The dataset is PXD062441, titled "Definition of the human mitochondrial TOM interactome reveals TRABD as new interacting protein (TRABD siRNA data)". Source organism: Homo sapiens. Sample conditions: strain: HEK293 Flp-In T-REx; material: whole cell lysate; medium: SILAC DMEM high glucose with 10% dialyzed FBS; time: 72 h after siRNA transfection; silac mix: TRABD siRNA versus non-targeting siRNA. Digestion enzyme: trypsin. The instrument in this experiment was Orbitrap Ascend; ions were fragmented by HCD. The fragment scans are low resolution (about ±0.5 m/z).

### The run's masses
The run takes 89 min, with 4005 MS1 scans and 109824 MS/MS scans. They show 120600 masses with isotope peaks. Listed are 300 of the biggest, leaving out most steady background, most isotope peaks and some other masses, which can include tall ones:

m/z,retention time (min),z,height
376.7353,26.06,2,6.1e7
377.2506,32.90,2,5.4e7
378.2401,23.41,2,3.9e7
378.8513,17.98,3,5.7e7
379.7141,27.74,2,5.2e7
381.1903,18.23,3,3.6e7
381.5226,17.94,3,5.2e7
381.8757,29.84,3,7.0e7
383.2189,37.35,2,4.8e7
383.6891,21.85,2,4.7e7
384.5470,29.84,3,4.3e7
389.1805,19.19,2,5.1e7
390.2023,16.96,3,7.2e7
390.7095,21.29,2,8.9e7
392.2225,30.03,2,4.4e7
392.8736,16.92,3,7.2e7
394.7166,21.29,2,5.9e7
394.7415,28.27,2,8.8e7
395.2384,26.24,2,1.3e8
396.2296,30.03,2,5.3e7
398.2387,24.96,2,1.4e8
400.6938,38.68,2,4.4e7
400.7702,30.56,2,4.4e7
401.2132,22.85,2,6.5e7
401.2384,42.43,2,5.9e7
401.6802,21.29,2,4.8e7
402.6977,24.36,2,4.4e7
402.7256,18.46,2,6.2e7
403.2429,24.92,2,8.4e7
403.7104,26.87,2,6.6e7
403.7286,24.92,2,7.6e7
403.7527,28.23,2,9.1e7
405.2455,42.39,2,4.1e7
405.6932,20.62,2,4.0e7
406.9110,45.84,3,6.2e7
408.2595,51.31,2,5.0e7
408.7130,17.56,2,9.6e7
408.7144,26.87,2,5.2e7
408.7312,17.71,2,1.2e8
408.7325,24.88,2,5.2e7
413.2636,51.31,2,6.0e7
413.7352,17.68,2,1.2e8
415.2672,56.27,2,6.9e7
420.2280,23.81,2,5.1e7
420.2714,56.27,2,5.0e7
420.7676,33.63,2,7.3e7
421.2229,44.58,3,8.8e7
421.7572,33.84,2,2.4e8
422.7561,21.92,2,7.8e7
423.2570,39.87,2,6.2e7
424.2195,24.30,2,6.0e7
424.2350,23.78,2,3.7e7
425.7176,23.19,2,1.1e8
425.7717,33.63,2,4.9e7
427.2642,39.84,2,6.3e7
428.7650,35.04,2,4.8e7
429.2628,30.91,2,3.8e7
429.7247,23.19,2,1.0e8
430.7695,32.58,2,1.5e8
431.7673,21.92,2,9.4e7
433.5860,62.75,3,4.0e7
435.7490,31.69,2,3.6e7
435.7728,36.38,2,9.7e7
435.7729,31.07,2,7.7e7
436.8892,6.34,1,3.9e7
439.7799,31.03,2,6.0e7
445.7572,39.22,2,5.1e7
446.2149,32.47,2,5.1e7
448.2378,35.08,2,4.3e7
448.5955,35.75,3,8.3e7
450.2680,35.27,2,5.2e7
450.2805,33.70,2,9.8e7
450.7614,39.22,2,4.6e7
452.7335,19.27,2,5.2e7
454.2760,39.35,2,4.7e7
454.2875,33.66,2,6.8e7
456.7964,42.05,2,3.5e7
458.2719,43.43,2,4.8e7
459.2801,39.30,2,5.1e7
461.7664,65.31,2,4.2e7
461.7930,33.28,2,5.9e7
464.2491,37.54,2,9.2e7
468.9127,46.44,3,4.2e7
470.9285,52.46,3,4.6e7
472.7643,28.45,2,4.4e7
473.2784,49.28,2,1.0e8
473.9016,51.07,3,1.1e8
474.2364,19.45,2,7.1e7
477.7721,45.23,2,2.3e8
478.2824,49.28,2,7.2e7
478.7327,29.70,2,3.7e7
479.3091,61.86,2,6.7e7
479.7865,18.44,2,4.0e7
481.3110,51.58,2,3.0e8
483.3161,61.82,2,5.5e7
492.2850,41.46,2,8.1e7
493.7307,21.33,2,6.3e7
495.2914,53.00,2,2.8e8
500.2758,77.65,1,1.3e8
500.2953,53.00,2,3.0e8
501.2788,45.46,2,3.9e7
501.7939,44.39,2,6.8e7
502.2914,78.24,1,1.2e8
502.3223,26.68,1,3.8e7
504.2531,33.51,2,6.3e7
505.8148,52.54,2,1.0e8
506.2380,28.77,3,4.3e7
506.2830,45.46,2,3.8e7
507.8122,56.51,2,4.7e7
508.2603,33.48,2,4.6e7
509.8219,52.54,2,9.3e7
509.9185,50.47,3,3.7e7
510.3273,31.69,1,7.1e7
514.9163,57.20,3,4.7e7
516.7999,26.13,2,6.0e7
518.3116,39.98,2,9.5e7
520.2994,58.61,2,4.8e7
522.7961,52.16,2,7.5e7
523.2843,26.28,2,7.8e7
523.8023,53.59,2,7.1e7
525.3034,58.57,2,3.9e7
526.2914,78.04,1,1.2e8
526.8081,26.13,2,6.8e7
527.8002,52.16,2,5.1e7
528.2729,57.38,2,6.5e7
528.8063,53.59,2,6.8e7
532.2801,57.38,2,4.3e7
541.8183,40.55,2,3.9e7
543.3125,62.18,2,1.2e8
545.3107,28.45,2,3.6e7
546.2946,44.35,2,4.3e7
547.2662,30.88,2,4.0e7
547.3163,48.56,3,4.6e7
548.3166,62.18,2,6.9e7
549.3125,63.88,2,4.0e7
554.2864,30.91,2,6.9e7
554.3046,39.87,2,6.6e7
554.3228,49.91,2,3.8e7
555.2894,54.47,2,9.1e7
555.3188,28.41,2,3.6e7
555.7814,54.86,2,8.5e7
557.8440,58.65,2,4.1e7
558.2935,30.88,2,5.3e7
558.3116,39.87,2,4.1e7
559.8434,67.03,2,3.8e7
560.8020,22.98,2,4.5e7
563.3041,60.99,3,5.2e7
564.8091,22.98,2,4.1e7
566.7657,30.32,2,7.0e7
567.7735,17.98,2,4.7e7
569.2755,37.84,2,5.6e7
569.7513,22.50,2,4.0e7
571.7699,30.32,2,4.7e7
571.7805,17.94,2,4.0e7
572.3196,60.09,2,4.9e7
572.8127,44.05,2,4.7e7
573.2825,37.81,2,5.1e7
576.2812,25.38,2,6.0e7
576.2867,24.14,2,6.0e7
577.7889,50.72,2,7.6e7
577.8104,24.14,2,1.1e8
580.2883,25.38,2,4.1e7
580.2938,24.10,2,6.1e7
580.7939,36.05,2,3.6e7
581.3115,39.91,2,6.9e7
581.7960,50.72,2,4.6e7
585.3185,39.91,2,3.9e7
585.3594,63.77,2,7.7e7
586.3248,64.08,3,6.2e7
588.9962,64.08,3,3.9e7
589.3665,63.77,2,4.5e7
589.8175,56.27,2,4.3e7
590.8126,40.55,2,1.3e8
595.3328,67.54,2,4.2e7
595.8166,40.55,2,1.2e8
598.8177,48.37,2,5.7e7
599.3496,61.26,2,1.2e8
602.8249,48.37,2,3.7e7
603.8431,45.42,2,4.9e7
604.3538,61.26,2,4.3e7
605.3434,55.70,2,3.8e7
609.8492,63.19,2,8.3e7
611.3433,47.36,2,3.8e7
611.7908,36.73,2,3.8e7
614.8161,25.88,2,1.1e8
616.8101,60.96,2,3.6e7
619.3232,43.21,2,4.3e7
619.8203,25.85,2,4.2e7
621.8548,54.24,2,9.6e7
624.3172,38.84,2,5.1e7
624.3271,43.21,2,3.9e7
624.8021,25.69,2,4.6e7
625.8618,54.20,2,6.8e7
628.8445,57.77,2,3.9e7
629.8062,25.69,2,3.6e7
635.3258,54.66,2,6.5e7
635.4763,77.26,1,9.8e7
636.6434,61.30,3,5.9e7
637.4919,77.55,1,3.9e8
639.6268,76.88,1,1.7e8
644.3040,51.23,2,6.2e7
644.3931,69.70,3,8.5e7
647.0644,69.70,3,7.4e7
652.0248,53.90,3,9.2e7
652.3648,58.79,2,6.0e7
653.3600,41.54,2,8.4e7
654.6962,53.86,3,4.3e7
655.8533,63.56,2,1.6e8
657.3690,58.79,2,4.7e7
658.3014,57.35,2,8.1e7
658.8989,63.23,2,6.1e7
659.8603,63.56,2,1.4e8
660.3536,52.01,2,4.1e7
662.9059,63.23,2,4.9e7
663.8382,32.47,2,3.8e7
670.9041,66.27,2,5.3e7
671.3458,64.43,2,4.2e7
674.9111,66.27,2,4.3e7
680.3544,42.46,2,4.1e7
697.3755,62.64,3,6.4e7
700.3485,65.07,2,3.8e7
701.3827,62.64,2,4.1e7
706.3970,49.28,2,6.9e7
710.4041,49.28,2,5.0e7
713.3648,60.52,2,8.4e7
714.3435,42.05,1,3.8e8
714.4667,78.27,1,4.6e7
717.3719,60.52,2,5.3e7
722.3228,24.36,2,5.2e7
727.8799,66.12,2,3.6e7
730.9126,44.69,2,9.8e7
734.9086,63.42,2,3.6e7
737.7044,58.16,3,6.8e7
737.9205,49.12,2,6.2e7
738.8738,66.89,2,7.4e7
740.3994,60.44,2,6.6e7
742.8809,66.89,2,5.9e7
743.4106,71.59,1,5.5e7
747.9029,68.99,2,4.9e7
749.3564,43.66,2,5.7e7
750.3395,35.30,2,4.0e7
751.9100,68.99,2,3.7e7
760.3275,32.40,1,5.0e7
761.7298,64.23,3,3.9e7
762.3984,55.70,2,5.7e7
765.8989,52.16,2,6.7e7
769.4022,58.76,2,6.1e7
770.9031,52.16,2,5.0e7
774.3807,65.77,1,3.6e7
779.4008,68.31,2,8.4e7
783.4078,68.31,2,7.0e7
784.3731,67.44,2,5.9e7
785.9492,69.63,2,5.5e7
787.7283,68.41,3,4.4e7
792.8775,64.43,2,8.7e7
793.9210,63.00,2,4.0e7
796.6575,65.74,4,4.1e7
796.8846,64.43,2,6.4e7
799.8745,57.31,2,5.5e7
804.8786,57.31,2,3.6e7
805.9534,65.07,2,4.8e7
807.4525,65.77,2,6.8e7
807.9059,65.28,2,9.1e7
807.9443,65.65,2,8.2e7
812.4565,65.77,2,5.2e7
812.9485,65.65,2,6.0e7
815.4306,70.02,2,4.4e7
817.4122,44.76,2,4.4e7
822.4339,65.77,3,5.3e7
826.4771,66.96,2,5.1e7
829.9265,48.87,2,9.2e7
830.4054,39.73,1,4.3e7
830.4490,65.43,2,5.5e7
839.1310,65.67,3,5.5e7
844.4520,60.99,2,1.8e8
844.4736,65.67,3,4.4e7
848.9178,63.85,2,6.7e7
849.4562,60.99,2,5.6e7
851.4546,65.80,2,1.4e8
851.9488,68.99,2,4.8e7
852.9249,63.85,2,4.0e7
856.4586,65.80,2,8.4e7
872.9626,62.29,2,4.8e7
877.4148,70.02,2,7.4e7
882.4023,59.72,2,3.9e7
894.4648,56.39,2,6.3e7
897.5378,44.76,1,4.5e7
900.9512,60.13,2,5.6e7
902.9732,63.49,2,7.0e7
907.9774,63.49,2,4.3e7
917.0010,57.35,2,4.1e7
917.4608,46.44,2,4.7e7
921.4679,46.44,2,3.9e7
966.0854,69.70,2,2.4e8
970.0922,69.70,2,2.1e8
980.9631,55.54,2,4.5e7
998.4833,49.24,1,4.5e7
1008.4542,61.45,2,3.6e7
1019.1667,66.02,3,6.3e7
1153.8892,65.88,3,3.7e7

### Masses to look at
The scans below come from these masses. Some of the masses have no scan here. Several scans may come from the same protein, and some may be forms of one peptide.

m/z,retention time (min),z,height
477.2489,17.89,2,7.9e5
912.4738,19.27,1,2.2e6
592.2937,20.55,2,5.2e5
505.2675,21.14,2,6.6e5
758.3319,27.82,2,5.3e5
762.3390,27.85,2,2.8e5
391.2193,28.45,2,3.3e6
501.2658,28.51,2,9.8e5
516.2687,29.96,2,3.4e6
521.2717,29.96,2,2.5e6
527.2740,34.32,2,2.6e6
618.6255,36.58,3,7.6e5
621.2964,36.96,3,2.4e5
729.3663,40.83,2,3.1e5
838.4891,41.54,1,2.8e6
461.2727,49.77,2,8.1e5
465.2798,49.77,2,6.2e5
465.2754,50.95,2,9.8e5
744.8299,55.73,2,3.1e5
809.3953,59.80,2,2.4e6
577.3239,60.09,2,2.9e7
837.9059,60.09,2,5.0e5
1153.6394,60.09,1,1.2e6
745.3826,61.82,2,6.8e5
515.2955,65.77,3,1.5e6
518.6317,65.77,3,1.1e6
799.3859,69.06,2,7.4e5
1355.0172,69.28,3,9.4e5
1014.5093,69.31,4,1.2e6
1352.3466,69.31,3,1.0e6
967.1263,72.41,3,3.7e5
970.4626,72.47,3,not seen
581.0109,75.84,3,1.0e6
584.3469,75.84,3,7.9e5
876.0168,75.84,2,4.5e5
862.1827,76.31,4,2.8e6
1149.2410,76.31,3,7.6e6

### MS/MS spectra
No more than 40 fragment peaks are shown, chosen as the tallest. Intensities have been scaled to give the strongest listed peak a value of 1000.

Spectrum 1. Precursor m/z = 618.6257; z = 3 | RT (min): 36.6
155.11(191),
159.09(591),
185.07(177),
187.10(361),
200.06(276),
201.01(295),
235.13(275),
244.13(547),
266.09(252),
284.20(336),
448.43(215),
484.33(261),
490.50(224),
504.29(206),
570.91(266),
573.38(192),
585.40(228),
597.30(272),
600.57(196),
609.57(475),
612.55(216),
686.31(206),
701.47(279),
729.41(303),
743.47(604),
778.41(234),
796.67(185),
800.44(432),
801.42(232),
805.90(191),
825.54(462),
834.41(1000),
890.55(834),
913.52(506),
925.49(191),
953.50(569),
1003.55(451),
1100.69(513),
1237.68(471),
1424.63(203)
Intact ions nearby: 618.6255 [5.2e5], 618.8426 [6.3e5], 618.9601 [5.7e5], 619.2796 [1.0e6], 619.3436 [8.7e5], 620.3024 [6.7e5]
Peak identities:
159.09 a2
187.10 b2
244.13 b3 or y2
570.91 y10++
686.31 a8
743.47 y7
805.90 b16++ or y15++
825.54 y16-H2O++
834.41 y16++
890.55 y8
1003.55 y9
1237.68 y11
Proposed peptide: GEGGTTNPHIFPEGSEPK [highly likely]

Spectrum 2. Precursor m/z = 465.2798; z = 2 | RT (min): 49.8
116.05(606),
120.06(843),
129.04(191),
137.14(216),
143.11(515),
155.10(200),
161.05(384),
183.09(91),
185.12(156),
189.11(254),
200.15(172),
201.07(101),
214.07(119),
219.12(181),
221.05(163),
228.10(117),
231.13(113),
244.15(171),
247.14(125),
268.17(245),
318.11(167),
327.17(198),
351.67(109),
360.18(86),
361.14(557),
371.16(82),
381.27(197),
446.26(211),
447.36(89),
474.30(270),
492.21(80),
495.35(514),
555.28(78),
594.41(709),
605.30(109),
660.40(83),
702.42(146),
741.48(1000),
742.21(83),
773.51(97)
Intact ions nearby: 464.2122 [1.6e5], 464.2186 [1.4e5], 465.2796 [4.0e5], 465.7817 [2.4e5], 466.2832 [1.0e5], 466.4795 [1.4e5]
Peak identities:
120.06 immonium F
137.14 y1-H2O
155.10 y1
161.05 a2
189.11 b2
268.17 y2
318.11 b3-H2O
381.27 y3
495.35 y4
594.41 y5
741.48 y6
Proposed peptide: STFVNILK[+8.0142] [almost certain]

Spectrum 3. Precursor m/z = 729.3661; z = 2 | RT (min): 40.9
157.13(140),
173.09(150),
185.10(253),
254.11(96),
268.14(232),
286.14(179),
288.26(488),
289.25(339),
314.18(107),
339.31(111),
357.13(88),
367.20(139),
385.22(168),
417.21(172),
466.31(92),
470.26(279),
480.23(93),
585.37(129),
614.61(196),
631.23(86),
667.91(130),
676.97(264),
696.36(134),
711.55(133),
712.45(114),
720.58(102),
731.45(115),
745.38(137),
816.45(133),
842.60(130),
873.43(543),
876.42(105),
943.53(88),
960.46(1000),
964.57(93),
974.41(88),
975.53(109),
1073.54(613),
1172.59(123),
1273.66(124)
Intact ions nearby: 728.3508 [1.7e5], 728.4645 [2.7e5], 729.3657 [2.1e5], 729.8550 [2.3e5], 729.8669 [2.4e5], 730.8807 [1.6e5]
Peak identities:
157.13 a2
185.10 y1 or b2
268.14 b3-H2O
286.14 b3
367.20 b4-H2O
385.22 b4
470.26 y4
585.37 y5 or b6
720.58 parent-H2O++
745.38 y6
816.45 y7
873.43 y8
960.46 y9
1073.54 y10
1172.59 y11
1273.66 y12 or b13
Proposed peptide: LATVLSGAC[+57.0215]DGEVR[+10.0083] [almost certain]

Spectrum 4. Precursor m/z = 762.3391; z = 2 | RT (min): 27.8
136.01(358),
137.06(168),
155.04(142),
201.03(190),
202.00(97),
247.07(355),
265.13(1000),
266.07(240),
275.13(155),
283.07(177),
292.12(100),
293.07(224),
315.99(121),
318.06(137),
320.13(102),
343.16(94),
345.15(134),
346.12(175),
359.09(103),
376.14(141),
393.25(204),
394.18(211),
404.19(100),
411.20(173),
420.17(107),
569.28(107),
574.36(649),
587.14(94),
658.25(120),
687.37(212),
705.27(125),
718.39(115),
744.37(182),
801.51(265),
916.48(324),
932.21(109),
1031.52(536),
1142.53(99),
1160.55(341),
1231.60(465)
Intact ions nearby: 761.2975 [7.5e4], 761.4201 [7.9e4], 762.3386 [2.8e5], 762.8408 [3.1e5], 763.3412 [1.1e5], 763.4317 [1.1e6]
Peak identities:
136.01 immonium Y
155.04 y1
265.13 a2
275.13 b2-H2O
283.07 y2
293.07 b2
346.12 b3-H2O
393.25 y3-H2O
394.18 y3-NH3
411.20 y3
574.36 y4
687.37 y5
705.27 b6-H2O
801.51 y6
916.48 y7
1031.52 y8
1142.53 y9-H2O
1160.55 y9
1231.60 y10
Proposed peptide: EYAEDDNIYQQK[+8.0142] [almost certain]

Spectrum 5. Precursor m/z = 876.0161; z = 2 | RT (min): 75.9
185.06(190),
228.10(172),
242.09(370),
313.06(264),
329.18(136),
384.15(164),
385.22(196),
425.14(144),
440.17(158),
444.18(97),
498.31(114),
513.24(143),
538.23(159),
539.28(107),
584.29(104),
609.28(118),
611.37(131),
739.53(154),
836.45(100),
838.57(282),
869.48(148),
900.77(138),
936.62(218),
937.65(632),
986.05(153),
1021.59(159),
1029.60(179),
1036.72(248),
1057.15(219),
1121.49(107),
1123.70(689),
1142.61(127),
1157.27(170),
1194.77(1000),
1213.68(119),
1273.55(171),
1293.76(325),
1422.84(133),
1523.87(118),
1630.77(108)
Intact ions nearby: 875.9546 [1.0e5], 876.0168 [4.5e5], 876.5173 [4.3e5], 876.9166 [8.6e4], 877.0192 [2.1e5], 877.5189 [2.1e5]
Peak identities:
185.06 y1
228.10 b2
329.18 b3
385.22 y3
440.17 b4-H2O
498.31 y4
611.37 y5 or b6-NH3
739.53 y6
838.57 y7
937.65 y8
1036.72 y9
1123.70 y10
1194.77 y11
1293.76 y12
1422.84 y13
1523.87 y14
Proposed peptide: LNTEVASVVVQLLSIR[+10.0083] [almost certain]

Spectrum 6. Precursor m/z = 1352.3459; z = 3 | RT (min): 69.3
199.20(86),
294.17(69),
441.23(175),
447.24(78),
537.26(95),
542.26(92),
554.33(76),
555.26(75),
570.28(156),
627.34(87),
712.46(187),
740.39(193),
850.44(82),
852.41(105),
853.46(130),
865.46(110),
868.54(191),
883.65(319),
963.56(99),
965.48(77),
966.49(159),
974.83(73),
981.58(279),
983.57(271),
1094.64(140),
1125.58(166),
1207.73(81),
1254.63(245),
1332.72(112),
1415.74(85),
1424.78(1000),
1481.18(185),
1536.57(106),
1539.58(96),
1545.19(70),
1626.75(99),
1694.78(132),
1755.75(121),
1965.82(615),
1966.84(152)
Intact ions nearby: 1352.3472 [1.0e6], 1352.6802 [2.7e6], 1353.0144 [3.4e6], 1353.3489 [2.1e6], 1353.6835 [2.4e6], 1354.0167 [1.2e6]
Peak identities:
199.20 a2
447.24 y3
554.33 y8-H2O++
852.41 y6
853.46 b8
965.48 y7
966.49 b9
983.57 y16++
1094.64 b10
1125.58 y8
1207.73 b11
1254.63 y9
1332.72 y23++
1415.74 y25-H2O++
1424.78 y25++ or y11
1481.18 y26++
1539.58 y12
1545.19 y27++
1626.75 y13
1694.78 y30++
1755.75 y14
1965.82 y16
1966.84 y16 M+1
Proposed peptide: IIPTLEEGLQLPSPTATSQLPLESDAVEC[+57.0215]LNYQHYK [highly likely]

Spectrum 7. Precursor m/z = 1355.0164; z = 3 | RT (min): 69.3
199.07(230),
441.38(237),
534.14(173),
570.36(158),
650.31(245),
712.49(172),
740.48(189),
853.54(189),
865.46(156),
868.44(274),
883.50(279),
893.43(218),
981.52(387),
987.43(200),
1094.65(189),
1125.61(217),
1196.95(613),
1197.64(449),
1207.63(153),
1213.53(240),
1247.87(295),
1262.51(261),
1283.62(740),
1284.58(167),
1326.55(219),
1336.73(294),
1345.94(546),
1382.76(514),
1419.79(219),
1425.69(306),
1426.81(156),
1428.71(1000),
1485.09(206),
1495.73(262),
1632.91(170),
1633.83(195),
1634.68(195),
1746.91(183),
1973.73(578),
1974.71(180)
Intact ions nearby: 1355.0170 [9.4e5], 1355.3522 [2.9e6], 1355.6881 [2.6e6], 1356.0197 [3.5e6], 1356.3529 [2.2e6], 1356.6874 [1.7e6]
Relative to scan 6, this peptide measures about 8.01 Da heavier. Shared peaks include that scan's b8, b10 and b11. Moved by the same mass, divided by the ion's charge: scan 6's y9 to 1262.51, y16 to 1973.73, y16++ to 987.43, y23++ to 1336.73, y26++ to 1485.09.
Peak identities:
199.07 a2
853.54 b8
987.43 y16++
1094.65 b10
1207.63 b11
1262.51 y9
1336.73 y23++
1419.79 y25-H2O++
1428.71 y25++
1485.09 y26++
1632.91 a16
1973.73 y16
1974.71 y16 M+1
Proposed peptide: IIPTLEEGLQLPSPTATSQLPLESDAVEC[+57.0215]LNYQHYK[+8.0142] [about even]

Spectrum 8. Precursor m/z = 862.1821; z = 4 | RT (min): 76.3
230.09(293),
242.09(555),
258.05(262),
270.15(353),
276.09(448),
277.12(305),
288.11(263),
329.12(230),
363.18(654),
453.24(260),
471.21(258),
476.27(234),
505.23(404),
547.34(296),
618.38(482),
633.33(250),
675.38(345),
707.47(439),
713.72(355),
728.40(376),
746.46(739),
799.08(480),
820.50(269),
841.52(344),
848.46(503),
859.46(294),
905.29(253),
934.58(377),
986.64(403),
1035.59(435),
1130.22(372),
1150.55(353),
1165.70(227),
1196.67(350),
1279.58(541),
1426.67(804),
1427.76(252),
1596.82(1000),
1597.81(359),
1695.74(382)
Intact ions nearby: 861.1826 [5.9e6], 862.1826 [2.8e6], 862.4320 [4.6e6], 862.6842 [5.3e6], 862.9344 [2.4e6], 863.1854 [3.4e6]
Peak identities:
258.05 b2-H2O
276.09 b2
363.18 b3 or y3
476.27 y4
505.23 b5
547.34 y5
618.38 b6
675.38 b7
707.47 y6
728.40 b8-H2O
746.46 b8
799.08 y14++
820.50 y7
848.46 y15++
859.46 b9
905.29 y16++
934.58 y8
986.64 y17++
1035.59 y9
1130.22 y20++
1150.55 y10
1165.70 y21++
1279.58 y11
1426.67 y12
1427.76 y12 M+1
1596.82 y14
1597.81 y14 M+1
1695.74 y15
Proposed peptide: FQSAAIGALQEASEAYLVGLFEDTNLC[+57.0215]AIHAK[+8.0142] [almost certain]

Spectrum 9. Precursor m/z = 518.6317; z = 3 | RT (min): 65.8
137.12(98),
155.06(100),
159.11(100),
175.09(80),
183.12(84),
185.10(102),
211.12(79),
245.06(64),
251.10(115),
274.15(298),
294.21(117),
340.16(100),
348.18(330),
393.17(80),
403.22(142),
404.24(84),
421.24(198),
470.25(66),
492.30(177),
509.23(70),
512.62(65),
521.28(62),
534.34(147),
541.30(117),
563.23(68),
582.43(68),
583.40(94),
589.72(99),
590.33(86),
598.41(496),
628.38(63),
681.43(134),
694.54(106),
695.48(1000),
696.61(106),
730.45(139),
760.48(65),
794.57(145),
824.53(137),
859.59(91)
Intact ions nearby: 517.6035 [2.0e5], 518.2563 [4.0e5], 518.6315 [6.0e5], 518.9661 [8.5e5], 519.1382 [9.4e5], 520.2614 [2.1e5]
Peak identities:
155.06 b3++
159.11 immonium W
185.10 y1
211.12 b4++
251.10 b2
348.18 y6++
393.17 a4
403.22 b4-H2O
421.24 b4
492.30 a5
512.62 parent-H2O+++
541.30 y4
598.41 y5
695.48 y6
696.61 y6 M+1
730.45 b7
824.53 y7
859.59 b8
Proposed peptide: HLGLVPLEPGGWLR[+10.0083] [almost certain]

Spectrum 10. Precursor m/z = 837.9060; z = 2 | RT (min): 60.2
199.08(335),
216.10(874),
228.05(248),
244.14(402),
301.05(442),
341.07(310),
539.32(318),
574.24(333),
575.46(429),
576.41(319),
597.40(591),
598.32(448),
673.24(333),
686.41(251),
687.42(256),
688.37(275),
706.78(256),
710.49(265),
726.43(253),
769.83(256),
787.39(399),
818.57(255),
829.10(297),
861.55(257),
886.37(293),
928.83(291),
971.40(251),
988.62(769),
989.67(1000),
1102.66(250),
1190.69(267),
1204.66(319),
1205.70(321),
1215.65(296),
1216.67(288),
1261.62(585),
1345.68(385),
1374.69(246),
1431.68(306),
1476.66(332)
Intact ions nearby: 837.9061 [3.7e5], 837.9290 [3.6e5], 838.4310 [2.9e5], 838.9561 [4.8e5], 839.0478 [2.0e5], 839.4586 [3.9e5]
Peak identities:
216.10 a1
244.14 y2 or b1
301.05 b2
574.24 y5
673.24 y6
787.39 y7
829.10 parent-H2O++
886.37 y8
1204.66 y11
1261.62 y12
1374.69 y13
1431.68 y14
Proposed peptide: [+57.0215]-WGLGGTC[+57.0215]VNVGC[+57.0215]IPK [more likely than not]

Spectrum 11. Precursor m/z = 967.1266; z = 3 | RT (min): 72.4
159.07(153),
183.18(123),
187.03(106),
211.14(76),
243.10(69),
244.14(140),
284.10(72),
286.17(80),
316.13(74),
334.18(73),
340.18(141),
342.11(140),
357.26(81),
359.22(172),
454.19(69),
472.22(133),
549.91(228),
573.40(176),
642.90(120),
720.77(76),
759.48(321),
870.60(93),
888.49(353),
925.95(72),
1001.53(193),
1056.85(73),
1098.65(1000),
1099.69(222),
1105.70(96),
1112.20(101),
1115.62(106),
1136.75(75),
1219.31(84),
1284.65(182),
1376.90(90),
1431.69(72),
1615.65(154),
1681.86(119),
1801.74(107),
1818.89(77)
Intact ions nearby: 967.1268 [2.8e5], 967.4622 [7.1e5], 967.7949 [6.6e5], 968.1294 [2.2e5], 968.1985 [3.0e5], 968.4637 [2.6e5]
Peak identities:
159.07 immonium W
187.03 b2-H2O
244.14 y2-H2O
316.13 b3-H2O
334.18 b3
342.11 y3-NH3
359.22 y3
454.19 y4-H2O
472.22 y4
549.91 y9++
573.40 y5
642.90 y10++
759.48 y6
888.49 y7
1001.53 y8
1098.65 y9
1099.69 y9 M+1
1105.70 y17++
1219.31 y19++
1284.65 y10
1376.90 y22++
1431.69 y11
1615.65 b13
1681.86 y13
1801.74 b14
1818.89 y14
Proposed peptide: FGEENIEVYHSYFWPLEWTIPSR [almost certain]

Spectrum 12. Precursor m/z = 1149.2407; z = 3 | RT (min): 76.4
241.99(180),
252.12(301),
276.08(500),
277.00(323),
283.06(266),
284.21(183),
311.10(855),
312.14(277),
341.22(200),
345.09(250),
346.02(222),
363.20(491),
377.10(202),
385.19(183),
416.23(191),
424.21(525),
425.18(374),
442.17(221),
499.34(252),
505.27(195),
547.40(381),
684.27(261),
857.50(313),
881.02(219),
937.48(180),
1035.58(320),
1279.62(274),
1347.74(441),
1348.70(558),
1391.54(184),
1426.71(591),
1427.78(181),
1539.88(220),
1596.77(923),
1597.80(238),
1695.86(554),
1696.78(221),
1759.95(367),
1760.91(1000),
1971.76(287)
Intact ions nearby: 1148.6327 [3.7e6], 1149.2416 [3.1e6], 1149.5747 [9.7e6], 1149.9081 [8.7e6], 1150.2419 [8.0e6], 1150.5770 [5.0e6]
The same neutral mass as scan 8, in a different charge state and at about the same time. The peaks in common include that scan's b2, b5, y5, y9, y11, y12, y14 and y15.
Peak identities:
276.08 b2
345.09 b3-H2O or y3-H2O
363.20 y3 or b3
416.23 b4-H2O
505.27 b5
547.40 y5
937.48 y26-H2O+++
1035.58 y9
1279.62 y11
1426.71 y12
1427.78 y12 M+1
1539.88 y13
1596.77 y14
1597.80 y14 M+1
1695.86 y15
1696.78 y15 M+1
Proposed peptide: FQSAAIGALQEASEAYLVGLFEDTNLC[+57.0215]AIHAK[+8.0142] [highly likely]

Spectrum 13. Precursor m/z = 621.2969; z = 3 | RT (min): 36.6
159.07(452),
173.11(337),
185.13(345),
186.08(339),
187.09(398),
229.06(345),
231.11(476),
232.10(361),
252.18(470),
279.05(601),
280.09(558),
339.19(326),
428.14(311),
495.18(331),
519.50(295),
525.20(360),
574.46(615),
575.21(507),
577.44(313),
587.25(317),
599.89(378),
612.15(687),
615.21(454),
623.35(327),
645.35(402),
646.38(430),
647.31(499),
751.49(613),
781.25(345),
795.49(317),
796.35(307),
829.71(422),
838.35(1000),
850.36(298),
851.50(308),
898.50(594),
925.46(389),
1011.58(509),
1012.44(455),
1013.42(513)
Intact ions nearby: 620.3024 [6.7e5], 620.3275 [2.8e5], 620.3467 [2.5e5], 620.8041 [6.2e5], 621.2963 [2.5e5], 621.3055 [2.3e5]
Against scan 1, the neutral mass is about 8.01 Da heavier. Recurring here: that scan's b2. Shifted by that mass, divided by the ion's charge: scan 1's y7 to 751.49, y8 to 898.50, y9 to 1011.58, y16++ to 838.35.
Peak identities:
159.07 a2
187.09 b2
252.18 y2
525.20 y5
623.35 y11++
751.49 y7
838.35 y16++
898.50 y8
1011.58 y9
Proposed peptide: GEGGTTNPHIFPEGSEPK[+8.0142] [almost certain]

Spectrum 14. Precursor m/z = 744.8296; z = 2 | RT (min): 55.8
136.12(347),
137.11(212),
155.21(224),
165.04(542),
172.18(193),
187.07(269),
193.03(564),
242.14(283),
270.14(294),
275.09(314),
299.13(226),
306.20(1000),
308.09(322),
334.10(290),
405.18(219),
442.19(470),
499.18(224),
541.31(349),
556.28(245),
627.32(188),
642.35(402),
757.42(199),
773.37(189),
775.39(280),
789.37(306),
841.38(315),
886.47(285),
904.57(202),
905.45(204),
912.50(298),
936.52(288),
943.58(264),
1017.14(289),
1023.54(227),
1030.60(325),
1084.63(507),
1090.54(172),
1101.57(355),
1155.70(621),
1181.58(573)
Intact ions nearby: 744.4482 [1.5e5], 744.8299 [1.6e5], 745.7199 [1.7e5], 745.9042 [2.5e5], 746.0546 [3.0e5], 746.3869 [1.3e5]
Peak identities:
155.21 y1
270.14 y2
308.09 b2
442.19 y4
541.31 y5
642.35 y6
789.37 y7
936.52 y8
1023.54 y9
1181.58 y11
Proposed peptide: FC[+57.0215]GTSFFTVGDDK[+8.0142] [almost certain]

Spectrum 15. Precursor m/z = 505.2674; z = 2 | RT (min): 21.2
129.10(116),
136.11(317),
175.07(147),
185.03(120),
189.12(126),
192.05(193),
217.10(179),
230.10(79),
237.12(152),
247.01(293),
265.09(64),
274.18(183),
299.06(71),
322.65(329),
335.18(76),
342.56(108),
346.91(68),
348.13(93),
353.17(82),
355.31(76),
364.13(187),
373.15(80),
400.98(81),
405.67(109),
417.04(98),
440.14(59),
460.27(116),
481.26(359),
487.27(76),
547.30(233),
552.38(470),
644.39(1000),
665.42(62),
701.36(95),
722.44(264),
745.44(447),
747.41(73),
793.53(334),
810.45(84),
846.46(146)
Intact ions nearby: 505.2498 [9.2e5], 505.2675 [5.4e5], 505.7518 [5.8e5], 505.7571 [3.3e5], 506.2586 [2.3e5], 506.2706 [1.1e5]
Peak identities:
185.03 y1
189.12 a2
217.10 b2
335.18 y3-H2O
353.17 y3
440.14 b5-H2O
481.26 y5
552.38 y6
665.42 y7
722.44 y8
793.53 y9
Proposed peptide: SEAGLAGAPAR[+10.0083] [almost certain]

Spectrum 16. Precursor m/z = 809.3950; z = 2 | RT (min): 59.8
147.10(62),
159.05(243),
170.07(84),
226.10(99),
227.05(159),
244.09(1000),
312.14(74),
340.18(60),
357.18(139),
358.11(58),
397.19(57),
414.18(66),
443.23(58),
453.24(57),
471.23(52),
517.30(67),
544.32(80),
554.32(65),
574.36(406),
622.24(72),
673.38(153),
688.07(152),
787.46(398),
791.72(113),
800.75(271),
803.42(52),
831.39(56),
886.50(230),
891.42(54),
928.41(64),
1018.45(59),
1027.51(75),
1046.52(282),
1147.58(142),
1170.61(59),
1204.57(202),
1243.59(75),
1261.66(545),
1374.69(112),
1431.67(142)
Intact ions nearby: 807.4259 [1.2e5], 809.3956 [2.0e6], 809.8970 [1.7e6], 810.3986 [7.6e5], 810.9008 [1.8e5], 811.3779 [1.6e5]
Peak identities:
147.10 y1
226.10 b2-H2O
227.05 b2-NH3 or y2-NH3
244.09 b2 or y2
357.18 b3 or y3
397.19 b4-NH3
414.18 b4
443.23 a5
453.24 b5-H2O
471.23 b5
517.30 y4
544.32 a6
554.32 b6-H2O
574.36 y5
673.38 y6
688.07 y13++
787.46 y7
803.42 a8
831.39 b8
886.50 y8
928.41 b9-NH3
1027.51 b10-NH3
1046.52 y9
1147.58 y10
1204.57 y11
1261.66 y12
1374.69 y13
1431.67 y14
Proposed peptide: WGLGGTC[+57.0215]VNVGC[+57.0215]IPK [almost certain]

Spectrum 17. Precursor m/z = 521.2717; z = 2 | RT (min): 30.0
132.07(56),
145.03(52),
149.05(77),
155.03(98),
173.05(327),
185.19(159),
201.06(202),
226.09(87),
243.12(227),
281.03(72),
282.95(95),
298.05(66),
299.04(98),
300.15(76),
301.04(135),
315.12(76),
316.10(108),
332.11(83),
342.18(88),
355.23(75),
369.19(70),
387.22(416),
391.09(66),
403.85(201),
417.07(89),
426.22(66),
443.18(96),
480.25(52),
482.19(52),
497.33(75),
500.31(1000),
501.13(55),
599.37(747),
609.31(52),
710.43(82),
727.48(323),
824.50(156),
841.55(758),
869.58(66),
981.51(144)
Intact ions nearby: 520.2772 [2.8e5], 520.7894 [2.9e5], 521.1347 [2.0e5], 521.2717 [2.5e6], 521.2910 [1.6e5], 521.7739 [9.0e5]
Peak identities:
173.05 a2
185.19 y1
201.06 b2
298.05 b3-NH3
315.12 b3
316.10 y2
369.19 y3-H2O
387.22 y3
426.22 b4-NH3
443.18 b4
500.31 y4
501.13 y4 M+1
599.37 y5
710.43 y6-NH3
727.48 y6
824.50 y7-NH3
841.55 y7
Proposed peptide: AENQVLAMR[+10.0083] [almost certain]

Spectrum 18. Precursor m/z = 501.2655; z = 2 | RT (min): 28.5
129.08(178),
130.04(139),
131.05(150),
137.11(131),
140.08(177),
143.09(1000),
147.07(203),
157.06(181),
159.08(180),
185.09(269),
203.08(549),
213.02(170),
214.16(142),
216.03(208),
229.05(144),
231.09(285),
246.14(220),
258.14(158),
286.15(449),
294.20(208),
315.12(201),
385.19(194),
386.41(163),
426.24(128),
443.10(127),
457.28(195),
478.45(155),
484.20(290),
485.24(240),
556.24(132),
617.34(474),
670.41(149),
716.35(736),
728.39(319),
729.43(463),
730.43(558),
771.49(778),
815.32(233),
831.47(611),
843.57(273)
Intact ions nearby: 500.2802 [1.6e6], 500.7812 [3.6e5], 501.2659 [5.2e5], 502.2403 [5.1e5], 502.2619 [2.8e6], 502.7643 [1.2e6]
Peak identities:
129.08 y1-H2O
143.09 a1
147.07 y1
246.14 y2
258.14 a2
286.15 b2
385.19 b3
556.24 b5
617.34 y6
716.35 y7
831.47 y8
Proposed peptide: [+57.0215]-LDVGNAEVK [highly likely]

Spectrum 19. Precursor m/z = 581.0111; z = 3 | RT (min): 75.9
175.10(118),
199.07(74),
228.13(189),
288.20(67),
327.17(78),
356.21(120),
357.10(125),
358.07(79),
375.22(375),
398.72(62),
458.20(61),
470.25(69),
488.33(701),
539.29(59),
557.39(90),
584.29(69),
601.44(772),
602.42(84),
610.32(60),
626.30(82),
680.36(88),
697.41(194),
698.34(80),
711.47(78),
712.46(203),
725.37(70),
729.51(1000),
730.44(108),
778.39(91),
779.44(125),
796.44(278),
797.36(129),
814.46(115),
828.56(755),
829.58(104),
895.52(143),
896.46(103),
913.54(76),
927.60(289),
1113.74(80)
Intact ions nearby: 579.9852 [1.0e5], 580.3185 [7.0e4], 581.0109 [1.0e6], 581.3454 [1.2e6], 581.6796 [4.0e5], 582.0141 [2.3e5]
Compared with scan 5, the neutral mass is about 10.01 Da lighter. Recurring here: that scan's b2. Moved by the same mass: that scan's y1 to 175.10, y3 to 375.22, y4 to 488.33, y6 to 729.51, y7 to 828.56.
Peak identities:
175.10 y1
228.13 b2
288.20 y2
375.22 y3
398.72 b8-H2O++
458.20 b4
470.25 y4-H2O
488.33 y4
539.29 b5-H2O
557.39 b5 or y10++
601.44 y5
602.42 y5 M+1
610.32 b6-H2O
697.41 b7-H2O
711.47 y6-H2O
712.46 y6-NH3
729.51 y6
730.44 y6 M+1
796.44 b8-H2O
797.36 b8-H2O M+1
814.46 b8 or y15++
828.56 y7
829.58 y7 M+1
895.52 b9-H2O
896.46 b9-H2O M+1
913.54 b9
927.60 y8
1113.74 y10
Proposed peptide: LNTEVASVVVQLLSIR [almost certain]

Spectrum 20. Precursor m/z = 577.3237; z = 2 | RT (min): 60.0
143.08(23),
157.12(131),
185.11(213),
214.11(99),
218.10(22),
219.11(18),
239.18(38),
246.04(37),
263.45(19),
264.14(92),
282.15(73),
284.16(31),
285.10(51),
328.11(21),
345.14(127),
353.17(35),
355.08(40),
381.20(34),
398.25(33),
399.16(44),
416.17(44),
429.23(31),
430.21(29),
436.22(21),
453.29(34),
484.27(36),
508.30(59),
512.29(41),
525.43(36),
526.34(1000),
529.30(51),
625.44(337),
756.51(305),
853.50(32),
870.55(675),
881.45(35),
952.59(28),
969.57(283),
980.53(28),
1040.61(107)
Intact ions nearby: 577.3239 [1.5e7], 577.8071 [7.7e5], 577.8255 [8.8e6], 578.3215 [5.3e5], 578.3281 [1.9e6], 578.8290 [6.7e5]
Peak identities:
157.12 y1-H2O
284.16 b3-NH3
381.20 b4-NH3
398.25 b4
508.30 b5-H2O
512.29 y4-NH3
526.34 b5
529.30 y4
625.44 b6
756.51 y6
853.50 y7
Proposed peptide: DGQPQVVRVR [highly likely]

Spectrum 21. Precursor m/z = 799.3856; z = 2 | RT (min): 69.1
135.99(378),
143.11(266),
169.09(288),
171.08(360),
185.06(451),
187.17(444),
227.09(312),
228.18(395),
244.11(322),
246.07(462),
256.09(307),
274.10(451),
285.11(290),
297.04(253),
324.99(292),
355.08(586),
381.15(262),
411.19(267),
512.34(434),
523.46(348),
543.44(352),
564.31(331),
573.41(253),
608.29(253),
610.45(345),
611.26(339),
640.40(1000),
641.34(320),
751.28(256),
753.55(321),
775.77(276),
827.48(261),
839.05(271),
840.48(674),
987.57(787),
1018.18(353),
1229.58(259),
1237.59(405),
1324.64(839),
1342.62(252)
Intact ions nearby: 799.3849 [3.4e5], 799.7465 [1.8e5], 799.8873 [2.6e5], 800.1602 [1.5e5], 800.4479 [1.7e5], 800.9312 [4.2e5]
Peak identities:
135.99 immonium Y
185.06 y1
246.07 a2
256.09 b2-H2O
274.10 b2
411.19 y3-H2O
543.44 y4
640.40 y5
641.34 y5 M+1
753.55 y6
827.48 b7-H2O
840.48 y7
987.57 y8
1237.59 y10
1324.64 y11
Proposed peptide: SWSSYFSLPNPFR[+10.0083] [almost certain]

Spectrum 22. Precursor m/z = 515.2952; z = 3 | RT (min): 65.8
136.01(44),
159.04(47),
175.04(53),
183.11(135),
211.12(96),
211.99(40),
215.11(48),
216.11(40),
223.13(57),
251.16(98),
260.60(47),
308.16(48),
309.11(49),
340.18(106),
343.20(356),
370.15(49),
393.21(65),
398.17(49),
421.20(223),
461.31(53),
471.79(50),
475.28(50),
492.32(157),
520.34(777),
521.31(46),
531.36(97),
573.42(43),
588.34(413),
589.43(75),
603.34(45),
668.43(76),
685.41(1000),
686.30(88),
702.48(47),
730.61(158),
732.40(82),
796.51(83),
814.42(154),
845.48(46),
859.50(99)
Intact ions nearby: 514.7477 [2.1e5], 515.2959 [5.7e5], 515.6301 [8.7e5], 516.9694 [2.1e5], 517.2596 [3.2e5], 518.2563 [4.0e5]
Compared with scan 9, this peptide measures about 10.01 Da lighter. The peaks in common include that scan's b2, b4, b4++, b7 and b8. Shifted by that mass, divided by the ion's charge: scan 9's y1 to 175.04, y4 to 531.36, y5 to 588.34, y6 to 685.41, y6++ to 343.20.
Peak identities:
159.04 immonium W
175.04 y1
211.12 b4++
223.13 a2
251.16 b2
260.60 b5++
308.16 b3
309.11 b6++
343.20 y6++
421.20 b4
492.32 a5
520.34 b5
521.31 b5 M+1
531.36 y4
588.34 y5
668.43 y6-NH3
685.41 y6
686.30 y6 M+1
730.61 b7
814.42 y7
859.50 b8
Proposed peptide: HLGLVPLEPGGWLR [almost certain]

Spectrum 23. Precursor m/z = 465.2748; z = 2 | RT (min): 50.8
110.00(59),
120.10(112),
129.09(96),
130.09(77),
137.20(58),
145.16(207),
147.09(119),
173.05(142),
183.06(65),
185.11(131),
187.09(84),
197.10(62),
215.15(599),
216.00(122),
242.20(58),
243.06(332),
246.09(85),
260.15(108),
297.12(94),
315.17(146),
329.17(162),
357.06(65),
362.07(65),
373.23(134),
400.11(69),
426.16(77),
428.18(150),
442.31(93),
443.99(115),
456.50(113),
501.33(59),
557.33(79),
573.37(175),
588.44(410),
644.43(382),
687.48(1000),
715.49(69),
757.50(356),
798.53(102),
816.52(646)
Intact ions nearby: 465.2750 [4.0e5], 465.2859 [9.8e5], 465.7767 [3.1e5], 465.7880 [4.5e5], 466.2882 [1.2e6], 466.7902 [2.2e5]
Peak identities:
120.10 immonium F
145.16 a2
173.05 b2
185.11 y1
315.17 y2-NH3
428.18 y3-NH3
456.50 parent-H2O++
573.37 y4
644.43 y5
757.50 y6
Proposed peptide: TALAQIFR[+10.0083] [highly likely]

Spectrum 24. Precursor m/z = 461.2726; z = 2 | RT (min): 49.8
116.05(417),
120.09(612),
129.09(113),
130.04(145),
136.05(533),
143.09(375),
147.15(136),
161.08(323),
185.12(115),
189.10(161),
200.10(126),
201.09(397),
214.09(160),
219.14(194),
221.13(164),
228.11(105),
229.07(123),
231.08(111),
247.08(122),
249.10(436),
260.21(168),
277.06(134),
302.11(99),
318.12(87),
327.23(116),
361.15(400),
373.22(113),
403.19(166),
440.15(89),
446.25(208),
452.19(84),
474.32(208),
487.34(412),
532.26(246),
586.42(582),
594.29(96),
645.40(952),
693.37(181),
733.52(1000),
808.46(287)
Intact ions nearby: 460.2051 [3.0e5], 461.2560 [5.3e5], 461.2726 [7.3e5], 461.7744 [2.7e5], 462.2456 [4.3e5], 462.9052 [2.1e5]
Relative to scan 2, this peptide measures about 8.01 Da lighter. Recurring here: that scan's b2. Moved by the same mass: that scan's y1 to 147.15, y2 to 260.21, y3 to 373.22, y4 to 487.34, y5 to 586.42.
Peak identities:
120.09 immonium F
129.09 y1-H2O
130.04 y1-NH3
147.15 y1
161.08 a2
189.10 b2
260.21 y2
318.12 b3-H2O
373.22 y3
452.19 parent-H2O++
487.34 y4
532.26 b5-NH3
586.42 y5
733.52 y6
Proposed peptide: STFVNILK [almost certain]

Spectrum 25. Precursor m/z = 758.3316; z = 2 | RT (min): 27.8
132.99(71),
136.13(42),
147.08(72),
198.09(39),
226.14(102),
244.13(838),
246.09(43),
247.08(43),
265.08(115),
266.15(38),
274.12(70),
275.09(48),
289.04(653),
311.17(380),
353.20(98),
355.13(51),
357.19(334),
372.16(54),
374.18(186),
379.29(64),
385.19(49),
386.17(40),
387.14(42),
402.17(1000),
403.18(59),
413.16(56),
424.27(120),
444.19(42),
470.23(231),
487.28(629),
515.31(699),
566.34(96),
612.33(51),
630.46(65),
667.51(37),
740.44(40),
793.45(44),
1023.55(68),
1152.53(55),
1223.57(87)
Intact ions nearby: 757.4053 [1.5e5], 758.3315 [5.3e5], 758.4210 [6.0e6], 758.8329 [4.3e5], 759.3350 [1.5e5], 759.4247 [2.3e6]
Compared with scan 4, the neutral mass is about 8.02 Da lighter. Shifted by that mass: scan 4's y1 to 147.08, y4 to 566.34, y6 to 793.45, y8 to 1023.55, y9 to 1152.53.
Peak identities:
136.13 immonium Y
147.08 y1
265.08 a2
385.19 y3-H2O
566.34 y4
612.33 y10++
793.45 y6
1023.55 y8
1152.53 y9
1223.57 y10
Proposed peptide: EYAEDDNIYQQK [highly likely]

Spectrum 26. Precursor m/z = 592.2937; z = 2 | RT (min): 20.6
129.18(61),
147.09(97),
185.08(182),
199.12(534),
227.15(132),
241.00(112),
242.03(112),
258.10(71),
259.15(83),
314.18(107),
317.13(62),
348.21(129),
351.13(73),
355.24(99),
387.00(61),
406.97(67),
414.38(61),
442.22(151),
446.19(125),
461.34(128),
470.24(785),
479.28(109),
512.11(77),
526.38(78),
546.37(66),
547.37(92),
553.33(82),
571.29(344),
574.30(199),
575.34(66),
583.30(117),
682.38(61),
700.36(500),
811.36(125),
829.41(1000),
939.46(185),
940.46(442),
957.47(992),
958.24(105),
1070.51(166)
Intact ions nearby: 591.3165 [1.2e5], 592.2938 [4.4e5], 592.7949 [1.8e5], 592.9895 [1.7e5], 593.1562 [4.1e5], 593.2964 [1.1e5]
Peak identities:
185.08 y1
199.12 a2
227.15 b2
314.18 y2
351.13 y5++
355.24 b3
442.22 y3
470.24 y7-H2O++
479.28 y7++
553.33 y4-H2O
571.29 y4
583.30 parent-H2O++
682.38 y5-H2O
700.36 y5
811.36 y6-H2O
829.41 y6
939.46 y7-H2O
957.47 y7
1070.51 y8
Proposed peptide: LLQEEEQER[+10.0083] [almost certain]

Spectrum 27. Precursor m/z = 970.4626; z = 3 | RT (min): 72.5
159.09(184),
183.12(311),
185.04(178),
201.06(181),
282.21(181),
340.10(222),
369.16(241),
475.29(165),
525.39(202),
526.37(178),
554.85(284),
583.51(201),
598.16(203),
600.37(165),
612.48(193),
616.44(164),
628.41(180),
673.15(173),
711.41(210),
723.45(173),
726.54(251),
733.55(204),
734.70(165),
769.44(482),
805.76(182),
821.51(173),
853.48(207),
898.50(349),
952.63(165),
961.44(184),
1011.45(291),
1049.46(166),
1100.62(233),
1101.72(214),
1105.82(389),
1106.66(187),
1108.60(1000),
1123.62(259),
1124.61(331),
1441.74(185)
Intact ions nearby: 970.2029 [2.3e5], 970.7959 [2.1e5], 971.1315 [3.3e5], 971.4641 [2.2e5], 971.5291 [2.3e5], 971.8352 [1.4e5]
Against scan 11, this peptide measures about 10.01 Da heavier. Moved by the same mass: scan 11's y3 to 369.16, y5 to 583.51, y6 to 769.44, y7 to 898.50, y8 to 1011.45.
Peak identities:
159.09 immonium W
185.04 y1
369.16 y3
554.85 y9++
583.51 y5
769.44 y6
898.50 y7
1011.45 y8
1108.60 y9
1441.74 y11
Proposed peptide: FGEENIEVYHSYFWPLEWTIPSR[+10.0083] [highly likely]

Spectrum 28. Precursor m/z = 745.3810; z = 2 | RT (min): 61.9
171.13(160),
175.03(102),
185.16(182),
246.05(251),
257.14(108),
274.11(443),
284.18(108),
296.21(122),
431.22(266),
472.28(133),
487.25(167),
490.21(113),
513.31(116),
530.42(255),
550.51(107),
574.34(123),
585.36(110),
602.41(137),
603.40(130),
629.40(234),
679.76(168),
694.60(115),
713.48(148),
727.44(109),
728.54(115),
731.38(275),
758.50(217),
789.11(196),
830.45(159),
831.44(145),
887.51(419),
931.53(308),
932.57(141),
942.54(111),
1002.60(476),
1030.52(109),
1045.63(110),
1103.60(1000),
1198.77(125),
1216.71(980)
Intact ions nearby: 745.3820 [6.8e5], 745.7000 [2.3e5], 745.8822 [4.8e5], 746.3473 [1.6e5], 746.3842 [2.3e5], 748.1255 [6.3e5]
Peak identities:
185.16 y1
246.05 a2
274.11 b2
284.18 y2
431.22 y3
513.31 y4-NH3
530.42 y4
585.36 b5-H2O
629.40 y5
758.50 y6
887.51 y7
942.54 b8-H2O
1002.60 y8
1103.60 y9
1216.71 y10
Proposed peptide: LC[+57.0215]LTDEEVVFVR[+10.0083] [almost certain]

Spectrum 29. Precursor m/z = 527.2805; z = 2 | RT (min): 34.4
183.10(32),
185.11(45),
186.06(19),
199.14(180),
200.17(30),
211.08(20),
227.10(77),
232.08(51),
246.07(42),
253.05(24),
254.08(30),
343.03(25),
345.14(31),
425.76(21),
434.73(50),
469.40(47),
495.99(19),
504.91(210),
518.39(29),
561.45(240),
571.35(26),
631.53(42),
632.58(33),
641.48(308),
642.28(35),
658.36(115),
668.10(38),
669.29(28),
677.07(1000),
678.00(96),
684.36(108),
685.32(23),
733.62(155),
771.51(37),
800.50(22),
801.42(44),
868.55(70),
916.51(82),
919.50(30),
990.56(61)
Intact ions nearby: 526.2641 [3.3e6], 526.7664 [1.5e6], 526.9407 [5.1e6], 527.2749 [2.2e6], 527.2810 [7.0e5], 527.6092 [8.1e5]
Peak identities:
185.11 y1
518.39 parent-H2O++
571.35 y5
641.48 y6-NH3
658.36 y6
771.51 y7
868.55 y8
Proposed peptide: ANPLSLDSAR[+10.0083] [almost certain]

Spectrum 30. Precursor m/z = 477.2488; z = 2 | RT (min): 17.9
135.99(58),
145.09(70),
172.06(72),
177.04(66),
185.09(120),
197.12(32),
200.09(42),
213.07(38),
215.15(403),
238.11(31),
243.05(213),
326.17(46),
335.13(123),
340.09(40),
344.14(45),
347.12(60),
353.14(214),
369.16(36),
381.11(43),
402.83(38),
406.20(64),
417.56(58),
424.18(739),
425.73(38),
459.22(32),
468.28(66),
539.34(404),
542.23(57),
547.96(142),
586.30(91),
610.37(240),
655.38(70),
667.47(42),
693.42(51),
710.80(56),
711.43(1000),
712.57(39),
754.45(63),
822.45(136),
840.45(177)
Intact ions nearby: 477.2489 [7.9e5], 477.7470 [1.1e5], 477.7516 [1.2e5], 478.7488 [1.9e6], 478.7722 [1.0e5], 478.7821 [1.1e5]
Peak identities:
185.09 y1
215.15 a2
238.11 y2-H2O
243.05 b2
326.17 b3-H2O
335.13 y3-H2O
344.14 b3
353.14 y3
406.20 y4-H2O
424.18 y4
468.28 parent-H2O++
539.34 y5
610.37 y6
693.42 y7-H2O
711.43 y7
712.57 y7 M+1
822.45 y8-H2O
840.45 y8
Proposed peptide: LETADAPAR[+10.0083] [almost certain]

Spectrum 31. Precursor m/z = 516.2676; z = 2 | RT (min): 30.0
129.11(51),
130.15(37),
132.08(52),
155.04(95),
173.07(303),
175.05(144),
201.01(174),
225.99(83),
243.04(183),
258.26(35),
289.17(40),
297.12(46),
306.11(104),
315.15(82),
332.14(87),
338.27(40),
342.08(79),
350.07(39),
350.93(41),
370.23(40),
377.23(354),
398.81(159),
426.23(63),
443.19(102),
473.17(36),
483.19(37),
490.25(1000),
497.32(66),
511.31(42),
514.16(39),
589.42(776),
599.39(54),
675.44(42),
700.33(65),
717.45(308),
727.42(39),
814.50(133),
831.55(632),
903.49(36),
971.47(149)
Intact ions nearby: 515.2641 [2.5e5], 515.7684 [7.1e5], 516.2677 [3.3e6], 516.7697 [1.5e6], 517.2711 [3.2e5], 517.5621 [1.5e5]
Against scan 17, the neutral mass is about 10.01 Da lighter. Recurring here: scan 17's b2, b3 and b4. Moved by the same mass: scan 17's y1 to 175.05, y2 to 306.11, y3 to 377.23, y4 to 490.25, y5 to 589.42.
Peak identities:
173.07 a2
175.05 y1
201.01 b2
289.17 y2-NH3
297.12 b3-H2O
306.11 y2
315.15 b3
377.23 y3
426.23 b4-NH3
443.19 b4
473.17 y4-NH3
490.25 y4
589.42 y5
700.33 y6-NH3
717.45 y6
814.50 y7-NH3
831.55 y7
Proposed peptide: AENQVLAMR [almost certain]

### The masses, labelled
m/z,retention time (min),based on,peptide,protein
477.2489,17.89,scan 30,LETADAPAR[+10.0083],IRS4
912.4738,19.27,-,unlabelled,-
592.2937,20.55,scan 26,LLQEEEQER[+10.0083],IRS4
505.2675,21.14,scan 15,SEAGLAGAPAR[+10.0083],AP3S1
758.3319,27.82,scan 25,EYAEDDNIYQQK,OTUB1
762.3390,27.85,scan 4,EYAEDDNIYQQK[+8.0142],OTUB1
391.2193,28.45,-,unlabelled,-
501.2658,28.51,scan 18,[+57.0215]-LDVGNAEVK,BCAP31
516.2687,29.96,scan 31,AENQVLAMR,BCAP31
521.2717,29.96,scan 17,AENQVLAMR[+10.0083],BCAP31
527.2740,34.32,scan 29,ANPLSLDSAR[+10.0083],IRS4
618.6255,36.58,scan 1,GEGGTTNPHIFPEGSEPK,OTUB1
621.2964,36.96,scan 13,GEGGTTNPHIFPEGSEPK[+8.0142],OTUB1
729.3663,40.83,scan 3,LATVLSGAC[+57.0215]DGEVR[+10.0083],DCAF13
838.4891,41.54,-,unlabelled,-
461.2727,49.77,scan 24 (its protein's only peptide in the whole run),STFVNILK,DCK (rests on one peptide)
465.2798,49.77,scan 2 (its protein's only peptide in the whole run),STFVNILK[+8.0142],DCK (rests on one peptide)
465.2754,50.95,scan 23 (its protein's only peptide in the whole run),TALAQIFR[+10.0083],IFT27 (rests on one peptide)
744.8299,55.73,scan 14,FC[+57.0215]GTSFFTVGDDK[+8.0142],DCAF13
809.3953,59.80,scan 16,WGLGGTC[+57.0215]VNVGC[+57.0215]IPK,TXNRD1 (or a close relative)
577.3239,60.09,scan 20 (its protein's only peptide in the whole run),DGQPQVVRVR,TNXB (rests on one peptide)
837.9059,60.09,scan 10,[+57.0215]-WGLGGTC[+57.0215]VNVGC[+57.0215]IPK (uncertain),"TXNRD1 (or a close relative), if the peptide is right"
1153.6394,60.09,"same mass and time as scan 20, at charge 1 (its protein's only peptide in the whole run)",DGQPQVVRVR,TNXB (rests on one peptide)
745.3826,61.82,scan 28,LC[+57.0215]LTDEEVVFVR[+10.0083],IRS4
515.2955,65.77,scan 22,HLGLVPLEPGGWLR,IRS4
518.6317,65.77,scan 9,HLGLVPLEPGGWLR[+10.0083],IRS4
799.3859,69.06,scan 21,SWSSYFSLPNPFR[+10.0083],IRS4
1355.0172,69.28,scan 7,IIPTLEEGLQLPSPTATSQLPLESDAVEC[+57.0215]LNYQHYK[+8.0142] (uncertain),"HNRNPK, if the peptide is right"
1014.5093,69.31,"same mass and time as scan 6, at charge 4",IIPTLEEGLQLPSPTATSQLPLESDAVEC[+57.0215]LNYQHYK,HNRNPK
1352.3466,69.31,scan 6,IIPTLEEGLQLPSPTATSQLPLESDAVEC[+57.0215]LNYQHYK,HNRNPK
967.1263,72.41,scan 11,FGEENIEVYHSYFWPLEWTIPSR,TXNRD1
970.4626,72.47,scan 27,FGEENIEVYHSYFWPLEWTIPSR[+10.0083],TXNRD1
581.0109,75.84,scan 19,LNTEVASVVVQLLSIR,IRS4
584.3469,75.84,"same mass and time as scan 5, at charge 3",LNTEVASVVVQLLSIR[+10.0083],IRS4
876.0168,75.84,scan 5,LNTEVASVVVQLLSIR[+10.0083],IRS4
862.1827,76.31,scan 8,FQSAAIGALQEASEAYLVGLFEDTNLC[+57.0215]AIHAK[+8.0142],H3-3A
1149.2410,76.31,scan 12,FQSAAIGALQEASEAYLVGLFEDTNLC[+57.0215]AIHAK[+8.0142],H3-3A

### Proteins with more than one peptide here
- Scans 1, 4, 13 and 25: 2 peptides of Ubiquitin thioesterase OTUB1 (OTUB1, Q96FW1). These scans cover residues 60-71 and 239-256 of its 271 residues.
- Scans 3 and 14: 2 peptides of DDB1- and CUL4-associated factor 13 (DCAF13, Q9NV06). These scans cover residues 79-92 and 119-131 of its 445 residues.
- Scans 5, 9, 19, 21, 22, 26, 28, 29 and 30: 7 peptides of Insulin receptor substrate 4 (IRS4, O14654). These scans cover residues 100-108, 256-283, 360-373, 804-816, 985-994 and 1074-1082 of its 1257 residues.
- Scans 11, 16 and 27: 2 peptides of Thioredoxin reductase 1, cytoplasmic (TXNRD1, Q16881). These scans cover residues 203-217 and 544-566 of its 649 residues. 1 of the peptides could also come from a close relative. Scan 10 may belong here too.
- Scans 17, 18 and 31: 2 peptides of B-cell receptor-associated protein 31 (BCAP31, P51572). These scans cover residues 168-176 and 205-213 of its 246 residues.